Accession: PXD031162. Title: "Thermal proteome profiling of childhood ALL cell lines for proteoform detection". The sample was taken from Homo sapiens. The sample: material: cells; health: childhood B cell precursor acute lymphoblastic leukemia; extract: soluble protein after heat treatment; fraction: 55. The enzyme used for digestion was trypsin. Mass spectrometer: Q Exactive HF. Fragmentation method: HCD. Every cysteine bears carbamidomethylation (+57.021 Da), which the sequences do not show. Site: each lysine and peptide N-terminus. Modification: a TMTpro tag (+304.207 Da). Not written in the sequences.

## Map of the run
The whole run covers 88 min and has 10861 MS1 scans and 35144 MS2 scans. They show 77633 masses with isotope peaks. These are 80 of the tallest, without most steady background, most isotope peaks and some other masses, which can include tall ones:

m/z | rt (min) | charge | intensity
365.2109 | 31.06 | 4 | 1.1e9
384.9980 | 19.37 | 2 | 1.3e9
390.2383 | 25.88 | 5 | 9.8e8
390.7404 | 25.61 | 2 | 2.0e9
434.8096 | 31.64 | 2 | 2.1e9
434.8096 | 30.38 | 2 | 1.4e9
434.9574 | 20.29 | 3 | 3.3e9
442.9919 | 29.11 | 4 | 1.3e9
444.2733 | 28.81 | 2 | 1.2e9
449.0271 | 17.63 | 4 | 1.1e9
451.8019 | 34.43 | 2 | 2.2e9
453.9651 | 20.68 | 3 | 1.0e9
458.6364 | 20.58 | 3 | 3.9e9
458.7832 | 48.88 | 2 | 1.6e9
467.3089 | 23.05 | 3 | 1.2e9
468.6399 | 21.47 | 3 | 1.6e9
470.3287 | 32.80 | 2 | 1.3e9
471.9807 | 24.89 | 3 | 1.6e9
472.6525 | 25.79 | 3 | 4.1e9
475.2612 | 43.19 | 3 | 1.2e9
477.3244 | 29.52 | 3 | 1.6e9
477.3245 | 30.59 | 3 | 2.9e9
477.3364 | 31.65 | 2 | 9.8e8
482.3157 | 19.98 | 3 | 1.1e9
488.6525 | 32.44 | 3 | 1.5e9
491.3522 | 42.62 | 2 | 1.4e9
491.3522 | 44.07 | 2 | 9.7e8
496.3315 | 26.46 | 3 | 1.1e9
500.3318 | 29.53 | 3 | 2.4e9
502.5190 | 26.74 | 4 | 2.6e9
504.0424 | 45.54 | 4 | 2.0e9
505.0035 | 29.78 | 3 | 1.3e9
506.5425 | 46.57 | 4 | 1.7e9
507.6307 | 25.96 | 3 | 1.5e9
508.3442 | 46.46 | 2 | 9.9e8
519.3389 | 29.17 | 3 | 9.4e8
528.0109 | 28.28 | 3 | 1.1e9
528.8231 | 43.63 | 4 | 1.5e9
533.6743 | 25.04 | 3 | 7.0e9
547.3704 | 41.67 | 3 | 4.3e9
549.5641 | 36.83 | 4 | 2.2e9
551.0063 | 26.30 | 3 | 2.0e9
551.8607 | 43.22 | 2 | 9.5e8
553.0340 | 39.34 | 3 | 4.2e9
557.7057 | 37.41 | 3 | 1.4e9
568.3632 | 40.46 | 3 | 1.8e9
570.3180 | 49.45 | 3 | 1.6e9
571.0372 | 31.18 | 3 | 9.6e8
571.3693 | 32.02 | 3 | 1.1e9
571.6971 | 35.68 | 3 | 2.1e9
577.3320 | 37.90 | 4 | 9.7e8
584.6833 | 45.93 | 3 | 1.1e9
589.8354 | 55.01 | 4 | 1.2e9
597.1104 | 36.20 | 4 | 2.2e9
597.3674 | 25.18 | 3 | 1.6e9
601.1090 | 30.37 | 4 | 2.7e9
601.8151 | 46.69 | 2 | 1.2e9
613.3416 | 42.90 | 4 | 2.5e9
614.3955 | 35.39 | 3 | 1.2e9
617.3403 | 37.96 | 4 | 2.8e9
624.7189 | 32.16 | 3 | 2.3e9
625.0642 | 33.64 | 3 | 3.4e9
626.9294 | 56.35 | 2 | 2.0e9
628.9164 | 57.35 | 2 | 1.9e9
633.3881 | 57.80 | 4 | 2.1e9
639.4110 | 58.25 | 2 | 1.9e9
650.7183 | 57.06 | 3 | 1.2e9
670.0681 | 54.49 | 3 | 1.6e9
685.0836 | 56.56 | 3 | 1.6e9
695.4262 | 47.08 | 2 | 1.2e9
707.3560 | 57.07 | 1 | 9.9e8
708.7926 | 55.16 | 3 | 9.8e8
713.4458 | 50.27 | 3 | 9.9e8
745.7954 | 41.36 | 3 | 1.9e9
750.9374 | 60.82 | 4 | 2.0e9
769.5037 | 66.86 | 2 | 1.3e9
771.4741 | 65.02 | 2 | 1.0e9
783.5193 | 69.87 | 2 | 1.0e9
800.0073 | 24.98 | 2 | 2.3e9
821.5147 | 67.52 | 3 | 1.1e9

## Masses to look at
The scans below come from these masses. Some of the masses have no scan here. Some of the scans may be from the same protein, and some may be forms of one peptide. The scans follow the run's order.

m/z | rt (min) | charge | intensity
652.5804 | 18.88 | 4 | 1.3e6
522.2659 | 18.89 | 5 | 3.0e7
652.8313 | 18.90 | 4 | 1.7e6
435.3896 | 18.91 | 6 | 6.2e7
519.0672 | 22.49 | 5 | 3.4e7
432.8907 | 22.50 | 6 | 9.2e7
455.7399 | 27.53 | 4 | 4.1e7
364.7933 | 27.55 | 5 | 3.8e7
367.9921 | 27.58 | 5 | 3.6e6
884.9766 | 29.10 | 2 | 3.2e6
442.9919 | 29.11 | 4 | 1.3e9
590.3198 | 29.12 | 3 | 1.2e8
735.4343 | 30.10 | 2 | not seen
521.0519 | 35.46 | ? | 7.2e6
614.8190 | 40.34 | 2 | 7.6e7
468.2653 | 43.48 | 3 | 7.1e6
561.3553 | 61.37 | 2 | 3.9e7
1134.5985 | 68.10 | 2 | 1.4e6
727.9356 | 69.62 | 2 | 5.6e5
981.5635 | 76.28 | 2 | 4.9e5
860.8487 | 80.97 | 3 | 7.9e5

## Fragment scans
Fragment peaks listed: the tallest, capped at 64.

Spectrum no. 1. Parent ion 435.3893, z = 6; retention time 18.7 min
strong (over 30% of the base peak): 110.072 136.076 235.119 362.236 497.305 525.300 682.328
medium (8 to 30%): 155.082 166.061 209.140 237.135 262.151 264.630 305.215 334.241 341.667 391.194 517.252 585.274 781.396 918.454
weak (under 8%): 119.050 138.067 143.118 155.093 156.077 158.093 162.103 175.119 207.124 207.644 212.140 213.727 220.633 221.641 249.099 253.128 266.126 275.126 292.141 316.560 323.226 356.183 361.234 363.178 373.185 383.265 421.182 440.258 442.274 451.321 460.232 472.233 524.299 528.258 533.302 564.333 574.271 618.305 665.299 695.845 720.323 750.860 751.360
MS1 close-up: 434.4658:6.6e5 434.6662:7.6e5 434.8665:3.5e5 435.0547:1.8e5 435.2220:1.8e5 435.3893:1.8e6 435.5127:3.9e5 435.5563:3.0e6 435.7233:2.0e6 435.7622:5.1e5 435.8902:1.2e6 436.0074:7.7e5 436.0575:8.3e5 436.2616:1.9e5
Leading candidate: GYLGPPHQGPPM[Oxidation]HHVPGHESR
ID confidence: confident
Next best: none
Protein: Cleavage stimulation factor subunit 2 (CSTF2, P33240)
Annotated peaks: H immonium at 110.072, Y immonium at 136.076, int GP at 155.082, y1-NH3 at 158.093, y1 at 175.119, int PH-CO at 207.124, int HV-CO at 209.140, int PH at 235.119, int HV at 237.135, y2 at 262.151, y4++ at 264.630, int HQ at 266.126, int HH at 275.126, int PGH at 292.141, intact tag at 305.215, a1 at 334.241, y6++ at 341.667, b1 at 362.236, int PHQ at 363.178, y3-H2O at 373.185, y3 at 391.194, int PGHE at 421.182, int PPHQ at 460.232, a2 at 497.305, int PPHQG at 517.252, b2 at 525.300, y4 at 528.258, y5 at 585.274, y6-NH3 at 665.299, y6 at 682.328, y7 at 781.396, y8 at 918.454

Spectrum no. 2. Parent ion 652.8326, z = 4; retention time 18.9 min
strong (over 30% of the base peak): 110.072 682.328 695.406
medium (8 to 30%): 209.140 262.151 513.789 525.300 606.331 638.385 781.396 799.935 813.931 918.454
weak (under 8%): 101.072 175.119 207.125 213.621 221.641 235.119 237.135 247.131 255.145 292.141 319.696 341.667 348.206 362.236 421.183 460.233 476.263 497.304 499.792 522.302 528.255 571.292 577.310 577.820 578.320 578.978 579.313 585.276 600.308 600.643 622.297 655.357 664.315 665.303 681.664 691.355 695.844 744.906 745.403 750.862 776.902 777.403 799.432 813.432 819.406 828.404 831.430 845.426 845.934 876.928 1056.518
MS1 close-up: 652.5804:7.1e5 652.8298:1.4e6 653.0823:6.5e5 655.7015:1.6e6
Leading candidate: GYLGPPHQGPPM[Oxidation]HHVPGHESR picked at isotope +1
ID confidence: confident
Next best: none
Protein: Cleavage stimulation factor subunit 2 (CSTF2, P33240)
Annotated peaks: Q immonium at 101.072, H immonium at 110.072, y1 at 175.119, int PH-CO at 207.125, int HV-CO at 209.140, int PH at 235.119, int HV at 237.135, y2 at 262.151, int PGH at 292.141, y6++ at 341.667, b1 at 362.236, int PGHE at 421.183, int PPHQ at 460.233, a2 at 497.304, b7++ at 513.789, b2 at 525.300, y4 at 528.255, b8++ at 577.820, b8++ M+1 at 578.320, y5 at 585.276, b9++ at 606.331, b3 at 638.385, y6-H2O at 664.315, y6-NH3 at 665.303, y6 at 682.328, b4 at 695.406, b12++ at 776.902, b12++ M+1 at 777.403, y7 at 781.396, b13++ at 845.426, b13++ M+1 at 845.934, y8 at 918.454

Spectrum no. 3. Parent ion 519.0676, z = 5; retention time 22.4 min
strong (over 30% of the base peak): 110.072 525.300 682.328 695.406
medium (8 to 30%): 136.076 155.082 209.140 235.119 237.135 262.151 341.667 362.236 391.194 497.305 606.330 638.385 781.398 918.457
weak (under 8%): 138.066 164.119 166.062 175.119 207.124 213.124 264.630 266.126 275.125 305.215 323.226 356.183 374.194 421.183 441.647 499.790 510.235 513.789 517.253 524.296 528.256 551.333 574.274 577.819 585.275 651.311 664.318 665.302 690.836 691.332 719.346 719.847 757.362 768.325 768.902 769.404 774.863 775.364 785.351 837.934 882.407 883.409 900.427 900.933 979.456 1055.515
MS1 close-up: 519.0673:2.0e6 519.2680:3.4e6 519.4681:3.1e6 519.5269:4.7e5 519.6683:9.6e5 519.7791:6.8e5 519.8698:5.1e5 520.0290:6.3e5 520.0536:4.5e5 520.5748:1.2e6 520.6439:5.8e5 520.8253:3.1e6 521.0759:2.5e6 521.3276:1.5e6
Against scan 1, the neutral mass is about 15.99 Da lighter. Shared peaks include scan 1's y3, y4, y4++, y5, y6, y6++, y7 and y8.
Leading candidate: GYLGPPHQGPPMHHVPGHESR
ID confidence: confident
Next best: none
Protein: Cleavage stimulation factor subunit 2 (CSTF2, P33240)
Annotated peaks: H immonium at 110.072, Y immonium at 136.076, int GP at 155.082, y1 at 175.119, int PH-CO at 207.124, int HV-CO at 209.140, int PH at 235.119, int HV at 237.135, y2 at 262.151, y4++ at 264.630, int HQ at 266.126, int HH at 275.125, intact tag at 305.215, y6++ at 341.667, b1 at 362.236, int HHV at 374.194, y3 at 391.194, int PGHE at 421.183, a2 at 497.305, b7++ at 513.789, int PPHQG at 517.253, b2 at 525.300, y4 at 528.256, b8++ at 577.819, y5 at 585.275, b9++ at 606.330, b3 at 638.385, y6-H2O at 664.318, y6-NH3 at 665.302, y6 at 682.328, y12++ at 690.836, y12++ M+1 at 691.332, b4 at 695.406, y13++ at 719.346, y13++ M+1 at 719.847, b12++ at 768.902, b12++ M+1 at 769.404, y14-NH3++ at 774.863, y14-NH3++ M+1 at 775.364, y7 at 781.398, y16++ at 900.427, y16++ M+1 at 900.933, y8 at 918.457, y9 at 1055.515

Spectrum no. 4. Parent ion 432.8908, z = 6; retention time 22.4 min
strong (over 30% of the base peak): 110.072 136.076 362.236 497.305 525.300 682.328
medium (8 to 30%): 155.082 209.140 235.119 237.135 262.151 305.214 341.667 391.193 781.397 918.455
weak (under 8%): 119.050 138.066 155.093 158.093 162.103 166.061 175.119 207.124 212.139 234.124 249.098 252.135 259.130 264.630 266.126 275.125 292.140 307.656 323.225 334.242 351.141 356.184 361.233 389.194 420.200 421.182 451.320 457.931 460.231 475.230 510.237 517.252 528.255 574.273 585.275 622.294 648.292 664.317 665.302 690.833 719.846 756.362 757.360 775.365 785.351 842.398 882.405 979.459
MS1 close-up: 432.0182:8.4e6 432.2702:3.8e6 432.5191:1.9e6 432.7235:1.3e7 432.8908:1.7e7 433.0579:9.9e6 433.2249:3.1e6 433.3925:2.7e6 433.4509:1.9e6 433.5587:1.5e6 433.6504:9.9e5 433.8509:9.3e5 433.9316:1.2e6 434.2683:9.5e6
Leading candidate: GYLGPPHQGPPMHHVPGHESR picked at isotope +1
ID confidence: confident
Next best: none
Protein: Cleavage stimulation factor subunit 2 (CSTF2, P33240)
Annotated peaks: H immonium at 110.072, Y immonium at 136.076, int GP at 155.082, y1-NH3 at 158.093, y1 at 175.119, int PH-CO at 207.124, int HV-CO at 209.140, int PH at 235.119, int HV at 237.135, int GPP at 252.135, y2 at 262.151, y4++ at 264.630, int HQ at 266.126, int HH at 275.125, int PGH at 292.140, intact tag at 305.214, a1 at 334.242, y6++ at 341.667, b1 at 362.236, int GPPH at 389.194, y3 at 391.193, int PHQG at 420.200, int PGHE at 421.182, int PPHQ at 460.231, a2 at 497.305, y4-H2O at 510.237, int PPHQG at 517.252, b2 at 525.300, y4 at 528.255, y5 at 585.275, y6-H2O at 664.317, y6-NH3 at 665.302, y6 at 682.328, y12++ at 690.833, y7 at 781.397, y8 at 918.455

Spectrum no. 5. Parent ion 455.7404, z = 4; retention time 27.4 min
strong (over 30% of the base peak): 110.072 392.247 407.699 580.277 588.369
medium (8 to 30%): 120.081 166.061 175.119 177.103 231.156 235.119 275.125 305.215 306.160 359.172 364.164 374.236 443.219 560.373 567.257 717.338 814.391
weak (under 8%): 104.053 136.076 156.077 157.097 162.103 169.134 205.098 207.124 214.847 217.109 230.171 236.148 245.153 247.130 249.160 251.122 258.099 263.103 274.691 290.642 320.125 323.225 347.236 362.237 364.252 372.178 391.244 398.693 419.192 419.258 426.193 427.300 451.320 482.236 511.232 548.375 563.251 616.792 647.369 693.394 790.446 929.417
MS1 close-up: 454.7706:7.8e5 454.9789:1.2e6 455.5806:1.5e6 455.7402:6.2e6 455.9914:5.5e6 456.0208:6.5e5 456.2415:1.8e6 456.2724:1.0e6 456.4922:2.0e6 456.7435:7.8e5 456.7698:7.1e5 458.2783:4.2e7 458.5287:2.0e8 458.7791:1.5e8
Leading candidate: SPVVGFDPHHHMR
ID confidence: confident
Next best: none
Protein: Transducin-like enhancer protein 4 (TLE4, Q04727)
Annotated peaks: M immonium at 104.053, H immonium at 110.072, F immonium at 120.081, int VG at 157.097, y1 at 175.119, int GF-CO at 177.103, int GF at 205.098, int PH-CO at 207.124, int PH at 235.119, int HH-CO at 247.130, int FD at 263.103, int HH at 275.125, y4++ at 290.642, intact tag at 305.215, y2 at 306.160, int GFD at 320.125, y5++ at 359.172, a1 at 364.252, int PHH at 372.178, b1 at 392.247, y6++ at 407.699, int VGFD at 419.192, y3-NH3 at 426.193, y3 at 443.219, a3 at 560.373, y4-NH3 at 563.251, y9++ at 567.257, y4 at 580.277, b3 at 588.369, y10++ at 616.792, y5 at 717.338, y6 at 814.391, y7 at 929.417

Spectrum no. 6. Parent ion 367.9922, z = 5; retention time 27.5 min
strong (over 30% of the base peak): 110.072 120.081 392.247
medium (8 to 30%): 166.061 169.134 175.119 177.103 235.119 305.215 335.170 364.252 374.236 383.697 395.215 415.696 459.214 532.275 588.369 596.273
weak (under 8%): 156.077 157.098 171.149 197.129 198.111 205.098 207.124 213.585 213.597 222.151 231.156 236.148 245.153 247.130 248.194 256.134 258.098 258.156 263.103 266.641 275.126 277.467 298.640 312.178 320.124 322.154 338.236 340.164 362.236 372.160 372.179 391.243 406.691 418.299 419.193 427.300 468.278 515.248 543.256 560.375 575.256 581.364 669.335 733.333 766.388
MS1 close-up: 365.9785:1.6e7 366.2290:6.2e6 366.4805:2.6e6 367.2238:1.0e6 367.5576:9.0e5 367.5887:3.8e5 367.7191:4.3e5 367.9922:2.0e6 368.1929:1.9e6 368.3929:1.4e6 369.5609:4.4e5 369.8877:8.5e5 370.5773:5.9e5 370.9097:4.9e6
Relative to scan 5, the neutral mass is about 15.99 Da heavier. Recurring here: scan 5's b1, b3 and y1. Moved by the same mass, divided by the ion's charge: scan 5's y2 to 322.154, y3 to 459.214, y4 to 596.273, y4++ to 298.640, y5 to 733.333.
Leading candidate: SPVVGFDPHHHM[Oxidation]R
ID confidence: confident
Next best: none
Protein: Transducin-like enhancer protein 4 (TLE4, Q04727)
Annotated peaks: H immonium at 110.072, F immonium at 120.081, int VG at 157.098, int PV-CO at 169.134, y1 at 175.119, int GF-CO at 177.103, int PV at 197.129, int GF at 205.098, int PH-CO at 207.124, int PH at 235.119, int HH-CO at 247.130, y2-CH4SO at 258.156, int FD at 263.103, y4-CH4SO++ at 266.641, int HH at 275.126, y6+++ at 277.467, y4++ at 298.640, intact tag at 305.215, int GFD at 320.124, y2 at 322.154, a1 at 364.252, int PHH at 372.179, y6-CH4SO++ at 383.697, b1 at 392.247, y3-CH4SO at 395.215, y6++ at 415.696, int VGFD at 419.193, y3 at 459.214, y4-CH4SO at 532.275, y9-CH4SO++ at 543.256, a3 at 560.375, y9++ at 575.256, b3 at 588.369, y4 at 596.273, y5-CH4SO at 669.335, y5 at 733.333, y6-CH4SO at 766.388

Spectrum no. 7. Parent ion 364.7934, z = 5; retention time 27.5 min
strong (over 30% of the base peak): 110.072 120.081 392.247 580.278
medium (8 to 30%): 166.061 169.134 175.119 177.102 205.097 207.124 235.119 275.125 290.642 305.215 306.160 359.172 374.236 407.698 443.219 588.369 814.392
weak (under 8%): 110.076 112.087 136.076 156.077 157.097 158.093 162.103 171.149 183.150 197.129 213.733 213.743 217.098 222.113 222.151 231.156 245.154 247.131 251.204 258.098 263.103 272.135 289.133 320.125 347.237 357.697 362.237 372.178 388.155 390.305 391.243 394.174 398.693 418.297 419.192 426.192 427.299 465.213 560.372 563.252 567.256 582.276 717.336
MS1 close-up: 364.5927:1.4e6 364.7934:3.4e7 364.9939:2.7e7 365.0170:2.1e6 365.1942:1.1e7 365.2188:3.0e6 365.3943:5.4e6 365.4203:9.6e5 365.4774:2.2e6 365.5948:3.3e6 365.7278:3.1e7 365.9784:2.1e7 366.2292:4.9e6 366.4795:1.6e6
Same neutral mass as scan 5, at another charge and at about the same time. The peaks in common include that scan's y3, y4, y4++, y5, y5++, y6, y6++ and y9++.
Leading candidate: SPVVGFDPHHHMR
ID confidence: confident
Next best: none
Protein: Transducin-like enhancer protein 4 (TLE4, Q04727)
Annotated peaks: H immonium at 110.072, R-NH3 immonium at 112.087, F immonium at 120.081, int VG at 157.097, y1-NH3 at 158.093, int PV-CO at 169.134, y1 at 175.119, int GF-CO at 177.102, int PV at 197.129, int GF at 205.097, int PH-CO at 207.124, y3++ at 222.113, int PH at 235.119, int HH-CO at 247.131, int FD at 263.103, y6+++ at 272.135, int HH at 275.125, y2-NH3 at 289.133, y4++ at 290.642, intact tag at 305.215, y2 at 306.160, int GFD at 320.125, y5++ at 359.172, int PHH at 372.178, b1 at 392.247, y6++ at 407.698, int VGFD at 419.192, y3-NH3 at 426.192, y3 at 443.219, y7++ at 465.213, a3 at 560.372, y4-NH3 at 563.252, y9++ at 567.256, y4 at 580.278, b3 at 588.369, y5 at 717.336, y6 at 814.392

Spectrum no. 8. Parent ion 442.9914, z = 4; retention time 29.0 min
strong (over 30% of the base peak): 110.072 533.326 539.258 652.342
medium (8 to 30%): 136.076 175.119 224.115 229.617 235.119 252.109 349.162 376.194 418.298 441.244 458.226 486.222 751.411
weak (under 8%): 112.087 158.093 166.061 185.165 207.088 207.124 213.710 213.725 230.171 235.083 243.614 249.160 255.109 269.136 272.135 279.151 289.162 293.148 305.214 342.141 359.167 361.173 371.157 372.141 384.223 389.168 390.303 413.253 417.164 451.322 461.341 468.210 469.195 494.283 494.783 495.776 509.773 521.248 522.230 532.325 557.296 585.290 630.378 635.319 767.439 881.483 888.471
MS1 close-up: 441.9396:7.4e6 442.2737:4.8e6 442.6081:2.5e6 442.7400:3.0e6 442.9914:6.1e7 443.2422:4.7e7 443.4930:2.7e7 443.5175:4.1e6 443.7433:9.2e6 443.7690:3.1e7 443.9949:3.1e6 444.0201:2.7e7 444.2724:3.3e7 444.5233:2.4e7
Leading candidate: LDPHNHVLYSNR
ID confidence: confident
Next best: none
Protein: Stress-induced-phosphoprotein 1 (STIP1, P31948)
Annotated peaks: H immonium at 110.072, R-NH3 immonium at 112.087, Y immonium at 136.076, y1-NH3 at 158.093, y1 at 175.119, int PH-CO at 207.124, int HN-CO at 224.115, int PH at 235.119, int HN at 252.109, y2-NH3 at 272.135, y2 at 289.162, intact tag at 305.214, int PHN at 349.162, y3-NH3 at 359.167, y3 at 376.194, b4++ at 384.223, int HNH at 389.168, a1 at 390.303, b1 at 418.298, b5++ at 441.244, int PHNH at 486.222, b6++ at 509.773, y4-H2O at 521.248, y4-NH3 at 522.230, b2 at 533.326, y4 at 539.258, int PHNHV at 585.290, b3 at 630.378, y5-NH3 at 635.319, y5 at 652.342, y6 at 751.411, b4 at 767.439, b5 at 881.483, y7 at 888.471

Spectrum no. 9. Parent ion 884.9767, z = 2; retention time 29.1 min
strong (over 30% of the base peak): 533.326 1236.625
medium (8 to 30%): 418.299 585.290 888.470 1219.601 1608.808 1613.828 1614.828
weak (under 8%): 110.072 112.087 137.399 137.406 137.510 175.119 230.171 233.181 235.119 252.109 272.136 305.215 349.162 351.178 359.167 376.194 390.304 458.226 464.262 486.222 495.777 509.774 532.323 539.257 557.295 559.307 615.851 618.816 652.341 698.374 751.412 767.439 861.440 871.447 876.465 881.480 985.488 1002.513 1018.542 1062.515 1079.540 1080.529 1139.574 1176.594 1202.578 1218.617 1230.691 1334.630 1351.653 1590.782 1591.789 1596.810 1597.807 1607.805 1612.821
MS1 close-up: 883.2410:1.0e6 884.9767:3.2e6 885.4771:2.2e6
Same neutral mass as scan 8, in a different charge state and at about the same time. Recurring here: scan 8's b5, b6++, y1, y3, y4, y5, y6 and y7.
Leading candidate: LDPHNHVLYSNR
ID confidence: confident
Next best: none
Protein: Stress-induced-phosphoprotein 1 (STIP1, P31948)
Annotated peaks: H immonium at 110.072, R-NH3 immonium at 112.087, y1 at 175.119, int PH at 235.119, int HN at 252.109, y2-NH3 at 272.136, intact tag at 305.215, int PHN at 349.162, int NHV at 351.178, y3-NH3 at 359.167, y3 at 376.194, a1 at 390.304, b1 at 418.299, int NHVL at 464.262, int PHNH at 486.222, b6++ at 509.774, b2 at 533.326, y4 at 539.257, b7++ at 559.307, int PHNHV at 585.290, b8++ at 615.851, y10++ at 618.816, y5 at 652.341, int PHNHVL at 698.374, y6 at 751.412, b4 at 767.439, y7-NH3 at 871.447, prec-NH3++ at 876.465, b5 at 881.480, y7 at 888.470, y8-NH3 at 985.488, y8 at 1002.513, b6 at 1018.542, y9 at 1139.574, y10-H2O at 1218.617, y10-NH3 at 1219.601, b8 at 1230.691, y10 at 1236.625, y11-NH3 at 1334.630, y11 at 1351.653

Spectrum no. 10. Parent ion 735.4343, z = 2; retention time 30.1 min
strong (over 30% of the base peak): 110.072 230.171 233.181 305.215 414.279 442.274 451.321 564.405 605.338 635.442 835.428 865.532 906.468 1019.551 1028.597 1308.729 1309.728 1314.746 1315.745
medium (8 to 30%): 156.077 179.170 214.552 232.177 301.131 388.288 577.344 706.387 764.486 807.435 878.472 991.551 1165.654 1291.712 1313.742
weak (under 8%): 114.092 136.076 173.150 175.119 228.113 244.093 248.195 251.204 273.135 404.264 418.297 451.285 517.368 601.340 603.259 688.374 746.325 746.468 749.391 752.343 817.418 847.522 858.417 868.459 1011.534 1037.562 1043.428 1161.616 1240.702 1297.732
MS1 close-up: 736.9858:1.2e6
Leading candidate: HYTEAIK
ID confidence: confident
Next best: none
Protein: Stress-induced-phosphoprotein 1 (STIP1, P31948)
Annotated peaks: H immonium at 110.072, Y immonium at 136.076, intact tag at 305.215, a1 at 414.279, b1 at 442.274, y1 at 451.321, y2 at 564.405, a2 at 577.344, b2 at 605.338, y3 at 635.442, b3-H2O at 688.374, b3 at 706.387, y4-H2O at 746.468, y4 at 764.486, a4 at 807.435, b4-H2O at 817.418, b4 at 835.428, y5-H2O at 847.522, y5 at 865.532, a5 at 878.472, b5 at 906.468, a6 at 991.551, b6 at 1019.551, y6 at 1028.597

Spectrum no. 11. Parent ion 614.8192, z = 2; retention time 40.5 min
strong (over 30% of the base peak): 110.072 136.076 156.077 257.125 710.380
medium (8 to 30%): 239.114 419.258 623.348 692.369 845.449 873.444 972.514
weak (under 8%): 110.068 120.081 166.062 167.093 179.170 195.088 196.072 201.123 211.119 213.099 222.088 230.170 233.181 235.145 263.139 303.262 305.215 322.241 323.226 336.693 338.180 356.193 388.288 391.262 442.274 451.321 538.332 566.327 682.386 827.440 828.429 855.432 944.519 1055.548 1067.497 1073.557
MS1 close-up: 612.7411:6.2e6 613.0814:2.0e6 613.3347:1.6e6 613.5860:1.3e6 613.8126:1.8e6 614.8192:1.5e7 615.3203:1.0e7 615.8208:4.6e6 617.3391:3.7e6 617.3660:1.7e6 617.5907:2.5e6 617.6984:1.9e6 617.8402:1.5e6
Leading candidate: NFGSYVTH
ID confidence: confident
Next best: none
Protein: Dynein light chain 1, cytoplasmic (DYNLL1, P63167) (or a close relative)
Annotated peaks: H immonium at 110.072, F immonium at 120.081, Y immonium at 136.076, y1 at 156.077, int VT at 201.123, int YV-CO at 235.145, y2-H2O at 239.114, y2 at 257.125, int YV at 263.139, intact tag at 305.215, y3-H2O at 338.180, y3 at 356.193, a1 at 391.262, b1 at 419.258, a2 at 538.332, b2 at 566.327, b3 at 623.348, a4 at 682.386, b4-H2O at 692.369, b4 at 710.380, a5 at 845.449, b5-H2O at 855.432, b5 at 873.444, a6 at 944.519, b6 at 972.514, b7-H2O at 1055.548, b7 at 1073.557

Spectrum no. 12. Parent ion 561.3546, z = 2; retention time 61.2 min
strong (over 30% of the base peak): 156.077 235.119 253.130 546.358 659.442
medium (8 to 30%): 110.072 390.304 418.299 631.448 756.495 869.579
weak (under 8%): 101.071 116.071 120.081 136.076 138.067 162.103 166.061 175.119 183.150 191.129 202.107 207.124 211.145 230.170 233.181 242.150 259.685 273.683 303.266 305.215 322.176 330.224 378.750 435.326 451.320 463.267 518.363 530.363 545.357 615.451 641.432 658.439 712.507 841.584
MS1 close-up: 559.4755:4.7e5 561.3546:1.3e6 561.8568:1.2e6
Leading candidate: LQIPIPH
ID confidence: confident
Next best: none
Protein: Mediator of RNA polymerase II transcription subunit 23 (MED23, Q9ULK4)
Annotated peaks: Q immonium at 101.071, H immonium at 110.072, y1-H2O at 138.067, y1 at 156.077, int IP-CO at 183.150, int IP at 211.145, y2-H2O at 235.119, int QI at 242.150, y2 at 253.130, intact tag at 305.215, a1 at 390.304, b1 at 418.299, y4 at 463.267, a2 at 518.363, b2 at 546.358, a3 at 631.448, b3-H2O at 641.432, b3 at 659.442, b4 at 756.495, a5 at 841.584, b5 at 869.579

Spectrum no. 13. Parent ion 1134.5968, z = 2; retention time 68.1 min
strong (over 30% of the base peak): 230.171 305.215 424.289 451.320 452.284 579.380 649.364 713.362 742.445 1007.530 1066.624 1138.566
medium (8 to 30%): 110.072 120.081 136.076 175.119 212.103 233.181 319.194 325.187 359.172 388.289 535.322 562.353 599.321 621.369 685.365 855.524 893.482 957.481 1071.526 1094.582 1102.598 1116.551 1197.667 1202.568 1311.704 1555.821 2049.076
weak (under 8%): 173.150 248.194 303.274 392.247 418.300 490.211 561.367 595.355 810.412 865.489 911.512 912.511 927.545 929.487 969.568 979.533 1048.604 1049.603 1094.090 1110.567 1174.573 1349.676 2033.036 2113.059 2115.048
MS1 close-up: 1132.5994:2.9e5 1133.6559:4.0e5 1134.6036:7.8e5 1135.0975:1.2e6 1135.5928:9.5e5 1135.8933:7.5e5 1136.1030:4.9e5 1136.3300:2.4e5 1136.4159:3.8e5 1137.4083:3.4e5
Leading candidate: FM[Oxidation]NPFNMPNLYQK
ID confidence: confident
Next best: none
Protein: Stress-induced-phosphoprotein 1 (STIP1, P31948)
Annotated peaks: F immonium at 120.081, Y immonium at 136.076, int NP at 212.103, intact tag at 305.215, int PNL at 325.187, int NPF at 359.172, a1 at 424.289, y1 at 451.320, b1 at 452.284, int PFNM at 490.211, b2-CH4SO at 535.322, y2-H2O at 561.367, y2-NH3 at 562.353, y2 at 579.380, b2 at 599.321, b3-CH4SO at 649.364, a3 at 685.365, b3 at 713.362, y3 at 742.445, b4 at 810.412, y4 at 855.524, b5-CH4SO at 893.482, a5 at 929.487, b5 at 957.481, y5 at 969.568, b6-CH4SO at 1007.530, y6-NH3 at 1049.603, y6 at 1066.624, b6 at 1071.526, prec-CH4SO++ at 1102.598, b7-CH4SO at 1138.566, a7 at 1174.573, y7 at 1197.667, b7 at 1202.568, y8 at 1311.704, y10 at 1555.821

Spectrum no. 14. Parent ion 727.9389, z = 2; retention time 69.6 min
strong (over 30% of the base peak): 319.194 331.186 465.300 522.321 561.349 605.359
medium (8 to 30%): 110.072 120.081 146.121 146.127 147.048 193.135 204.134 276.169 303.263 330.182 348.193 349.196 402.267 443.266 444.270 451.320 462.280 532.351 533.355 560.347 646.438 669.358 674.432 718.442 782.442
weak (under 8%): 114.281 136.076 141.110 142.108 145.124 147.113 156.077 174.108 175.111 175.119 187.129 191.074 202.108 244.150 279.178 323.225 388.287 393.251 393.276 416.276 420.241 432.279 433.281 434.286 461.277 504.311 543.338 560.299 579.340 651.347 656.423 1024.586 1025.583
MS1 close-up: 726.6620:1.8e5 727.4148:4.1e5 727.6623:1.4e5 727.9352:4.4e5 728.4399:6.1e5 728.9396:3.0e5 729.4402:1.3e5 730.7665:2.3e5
Leading candidate: not identified

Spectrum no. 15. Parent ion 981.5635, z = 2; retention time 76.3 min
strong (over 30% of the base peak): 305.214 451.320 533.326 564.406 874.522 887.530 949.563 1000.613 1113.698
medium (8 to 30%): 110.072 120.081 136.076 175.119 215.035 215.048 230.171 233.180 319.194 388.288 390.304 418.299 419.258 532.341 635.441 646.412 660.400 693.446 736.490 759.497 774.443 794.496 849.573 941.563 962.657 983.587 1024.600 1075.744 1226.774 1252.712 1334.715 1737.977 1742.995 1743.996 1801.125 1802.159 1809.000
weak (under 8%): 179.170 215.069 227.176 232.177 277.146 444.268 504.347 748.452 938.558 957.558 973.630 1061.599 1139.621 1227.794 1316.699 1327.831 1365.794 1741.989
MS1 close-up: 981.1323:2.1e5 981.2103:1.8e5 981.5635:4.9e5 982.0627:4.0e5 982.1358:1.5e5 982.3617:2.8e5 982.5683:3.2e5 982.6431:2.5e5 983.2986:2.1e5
Leading candidate: LDILDM[Oxidation]FTEIK
ID confidence: confident
Next best: none
Protein: Adenylosuccinate synthetase isozyme 2 (ADSS2, P30520)
Annotated peaks: F immonium at 120.081, intact tag at 305.214, a1 at 390.304, b1 at 418.299, y1 at 451.320, b2 at 533.326, y2 at 564.406, b3 at 646.412, y3 at 693.446, b4 at 759.497, y4 at 794.496, b5 at 874.522, y5 at 941.563, prec-CH4SO++ at 949.563, b6-CH4SO at 957.558, y6-CH4SO at 1024.600, y7-CH4SO at 1139.621, y8-CH4SO at 1252.712, b9-CH4SO at 1334.715, y9-CH4SO at 1365.794
Probably co-isolated: NLQNLLILTAIK (2+, m/z 981.63): b2 at 532.341, y3 at 635.441, b3 at 660.400, y4 at 736.490, b4 at 774.443, y5 at 849.573, b5 at 887.530, y6 at 962.657, b6 at 1000.613, y7 at 1075.744, b7 at 1113.698, b8 at 1226.774, b9 at 1327.831

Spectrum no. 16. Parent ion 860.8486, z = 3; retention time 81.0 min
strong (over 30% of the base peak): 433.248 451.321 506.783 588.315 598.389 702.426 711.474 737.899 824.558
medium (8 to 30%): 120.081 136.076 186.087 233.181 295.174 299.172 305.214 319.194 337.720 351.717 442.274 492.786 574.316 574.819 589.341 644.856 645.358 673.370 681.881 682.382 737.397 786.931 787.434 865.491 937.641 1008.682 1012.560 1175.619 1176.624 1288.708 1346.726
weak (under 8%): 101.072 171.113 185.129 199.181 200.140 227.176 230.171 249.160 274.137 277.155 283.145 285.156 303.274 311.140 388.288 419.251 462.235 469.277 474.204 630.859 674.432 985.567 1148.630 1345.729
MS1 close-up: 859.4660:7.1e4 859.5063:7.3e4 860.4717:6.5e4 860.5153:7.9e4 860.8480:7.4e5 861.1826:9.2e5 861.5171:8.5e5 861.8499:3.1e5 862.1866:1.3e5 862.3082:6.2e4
Leading candidate: HFIYFYLGQVAILLFK
ID confidence: confident
Next best: none
Protein: Dynein light chain 1, cytoplasmic (DYNLL1, P63167) (or a close relative)
Annotated peaks: Q immonium at 101.072, F immonium at 120.081, Y immonium at 136.076, int LG at 171.113, int AI at 185.129, int GQ at 186.087, int IL-CO at 199.181, int IL at 227.176, int IY-CO at 249.160, int IY at 277.155, int YF-CO at 283.145, int GQV at 285.156, b2++ at 295.174, int LGQ at 299.172, intact tag at 305.214, int YF at 311.140, b3++ at 351.717, b4++ at 433.248, b1 at 442.274, y1 at 451.321, int YLGQ at 462.235, int YFY at 474.204, b5++ at 506.783, b6++ at 588.315, b2 at 589.341, y2 at 598.389, b7++ at 644.856, b7++ M+1 at 645.358, b8++ at 673.370, a3 at 674.432, b3 at 702.426, y3 at 711.474, b9++ at 737.397, b10++ at 786.931, y4 at 824.558, b4 at 865.491, y5 at 937.641, y6 at 1008.682, b5 at 1012.560, b6 at 1175.619, b6 M+1 at 1176.624, b7 at 1288.708, b8 at 1345.729, b8 M+1 at 1346.726

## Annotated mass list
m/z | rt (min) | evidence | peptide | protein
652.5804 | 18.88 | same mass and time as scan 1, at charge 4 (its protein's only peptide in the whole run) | GYLGPPHQGPPM[Oxidation]HHVPGHESR | CSTF2 (rests on one peptide)
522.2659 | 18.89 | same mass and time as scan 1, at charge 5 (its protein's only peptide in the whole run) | GYLGPPHQGPPM[Oxidation]HHVPGHESR | CSTF2 (rests on one peptide)
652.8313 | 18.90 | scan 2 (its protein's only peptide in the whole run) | GYLGPPHQGPPM[Oxidation]HHVPGHESR picked at isotope +1 | CSTF2 (rests on one peptide)
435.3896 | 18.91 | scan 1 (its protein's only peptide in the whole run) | GYLGPPHQGPPM[Oxidation]HHVPGHESR | CSTF2 (rests on one peptide)
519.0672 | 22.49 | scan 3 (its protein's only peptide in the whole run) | GYLGPPHQGPPMHHVPGHESR | CSTF2 (rests on one peptide)
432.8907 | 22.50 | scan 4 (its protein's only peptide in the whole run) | GYLGPPHQGPPMHHVPGHESR picked at isotope +1 | CSTF2 (rests on one peptide)
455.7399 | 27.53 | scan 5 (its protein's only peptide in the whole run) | SPVVGFDPHHHMR | TLE4 (rests on one peptide)
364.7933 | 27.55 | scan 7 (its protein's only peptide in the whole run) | SPVVGFDPHHHMR | TLE4 (rests on one peptide)
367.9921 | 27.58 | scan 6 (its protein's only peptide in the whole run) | SPVVGFDPHHHM[Oxidation]R | TLE4 (rests on one peptide)
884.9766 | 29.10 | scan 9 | LDPHNHVLYSNR | STIP1
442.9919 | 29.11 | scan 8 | LDPHNHVLYSNR | STIP1
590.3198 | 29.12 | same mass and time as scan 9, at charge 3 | LDPHNHVLYSNR | STIP1
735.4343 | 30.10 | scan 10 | HYTEAIK | STIP1
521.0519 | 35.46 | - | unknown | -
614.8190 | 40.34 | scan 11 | NFGSYVTH | DYNLL1 (or a close relative)
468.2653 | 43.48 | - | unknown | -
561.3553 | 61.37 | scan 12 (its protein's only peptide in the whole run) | LQIPIPH | MED23 (rests on one peptide)
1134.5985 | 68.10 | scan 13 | FM[Oxidation]NPFNMPNLYQK | STIP1
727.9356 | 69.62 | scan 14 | unknown | -
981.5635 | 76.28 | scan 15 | LDILDM[Oxidation]FTEIK | ADSS2
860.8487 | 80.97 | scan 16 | HFIYFYLGQVAILLFK | DYNLL1 (or a close relative)

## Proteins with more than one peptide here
- Scans 8, 9, 10 and 13: 3 peptides of Stress-induced-phosphoprotein 1 (STIP1, P31948). These scans cover residues 33-44, 124-136 and 382-388 of its 543 residues.
- Scans 11 and 16: 2 peptides of Dynein light chain 1, cytoplasmic (DYNLL1, P63167). These scans cover residues 61-68 and 72-87 of its 89 residues. Each could also come from a close relative.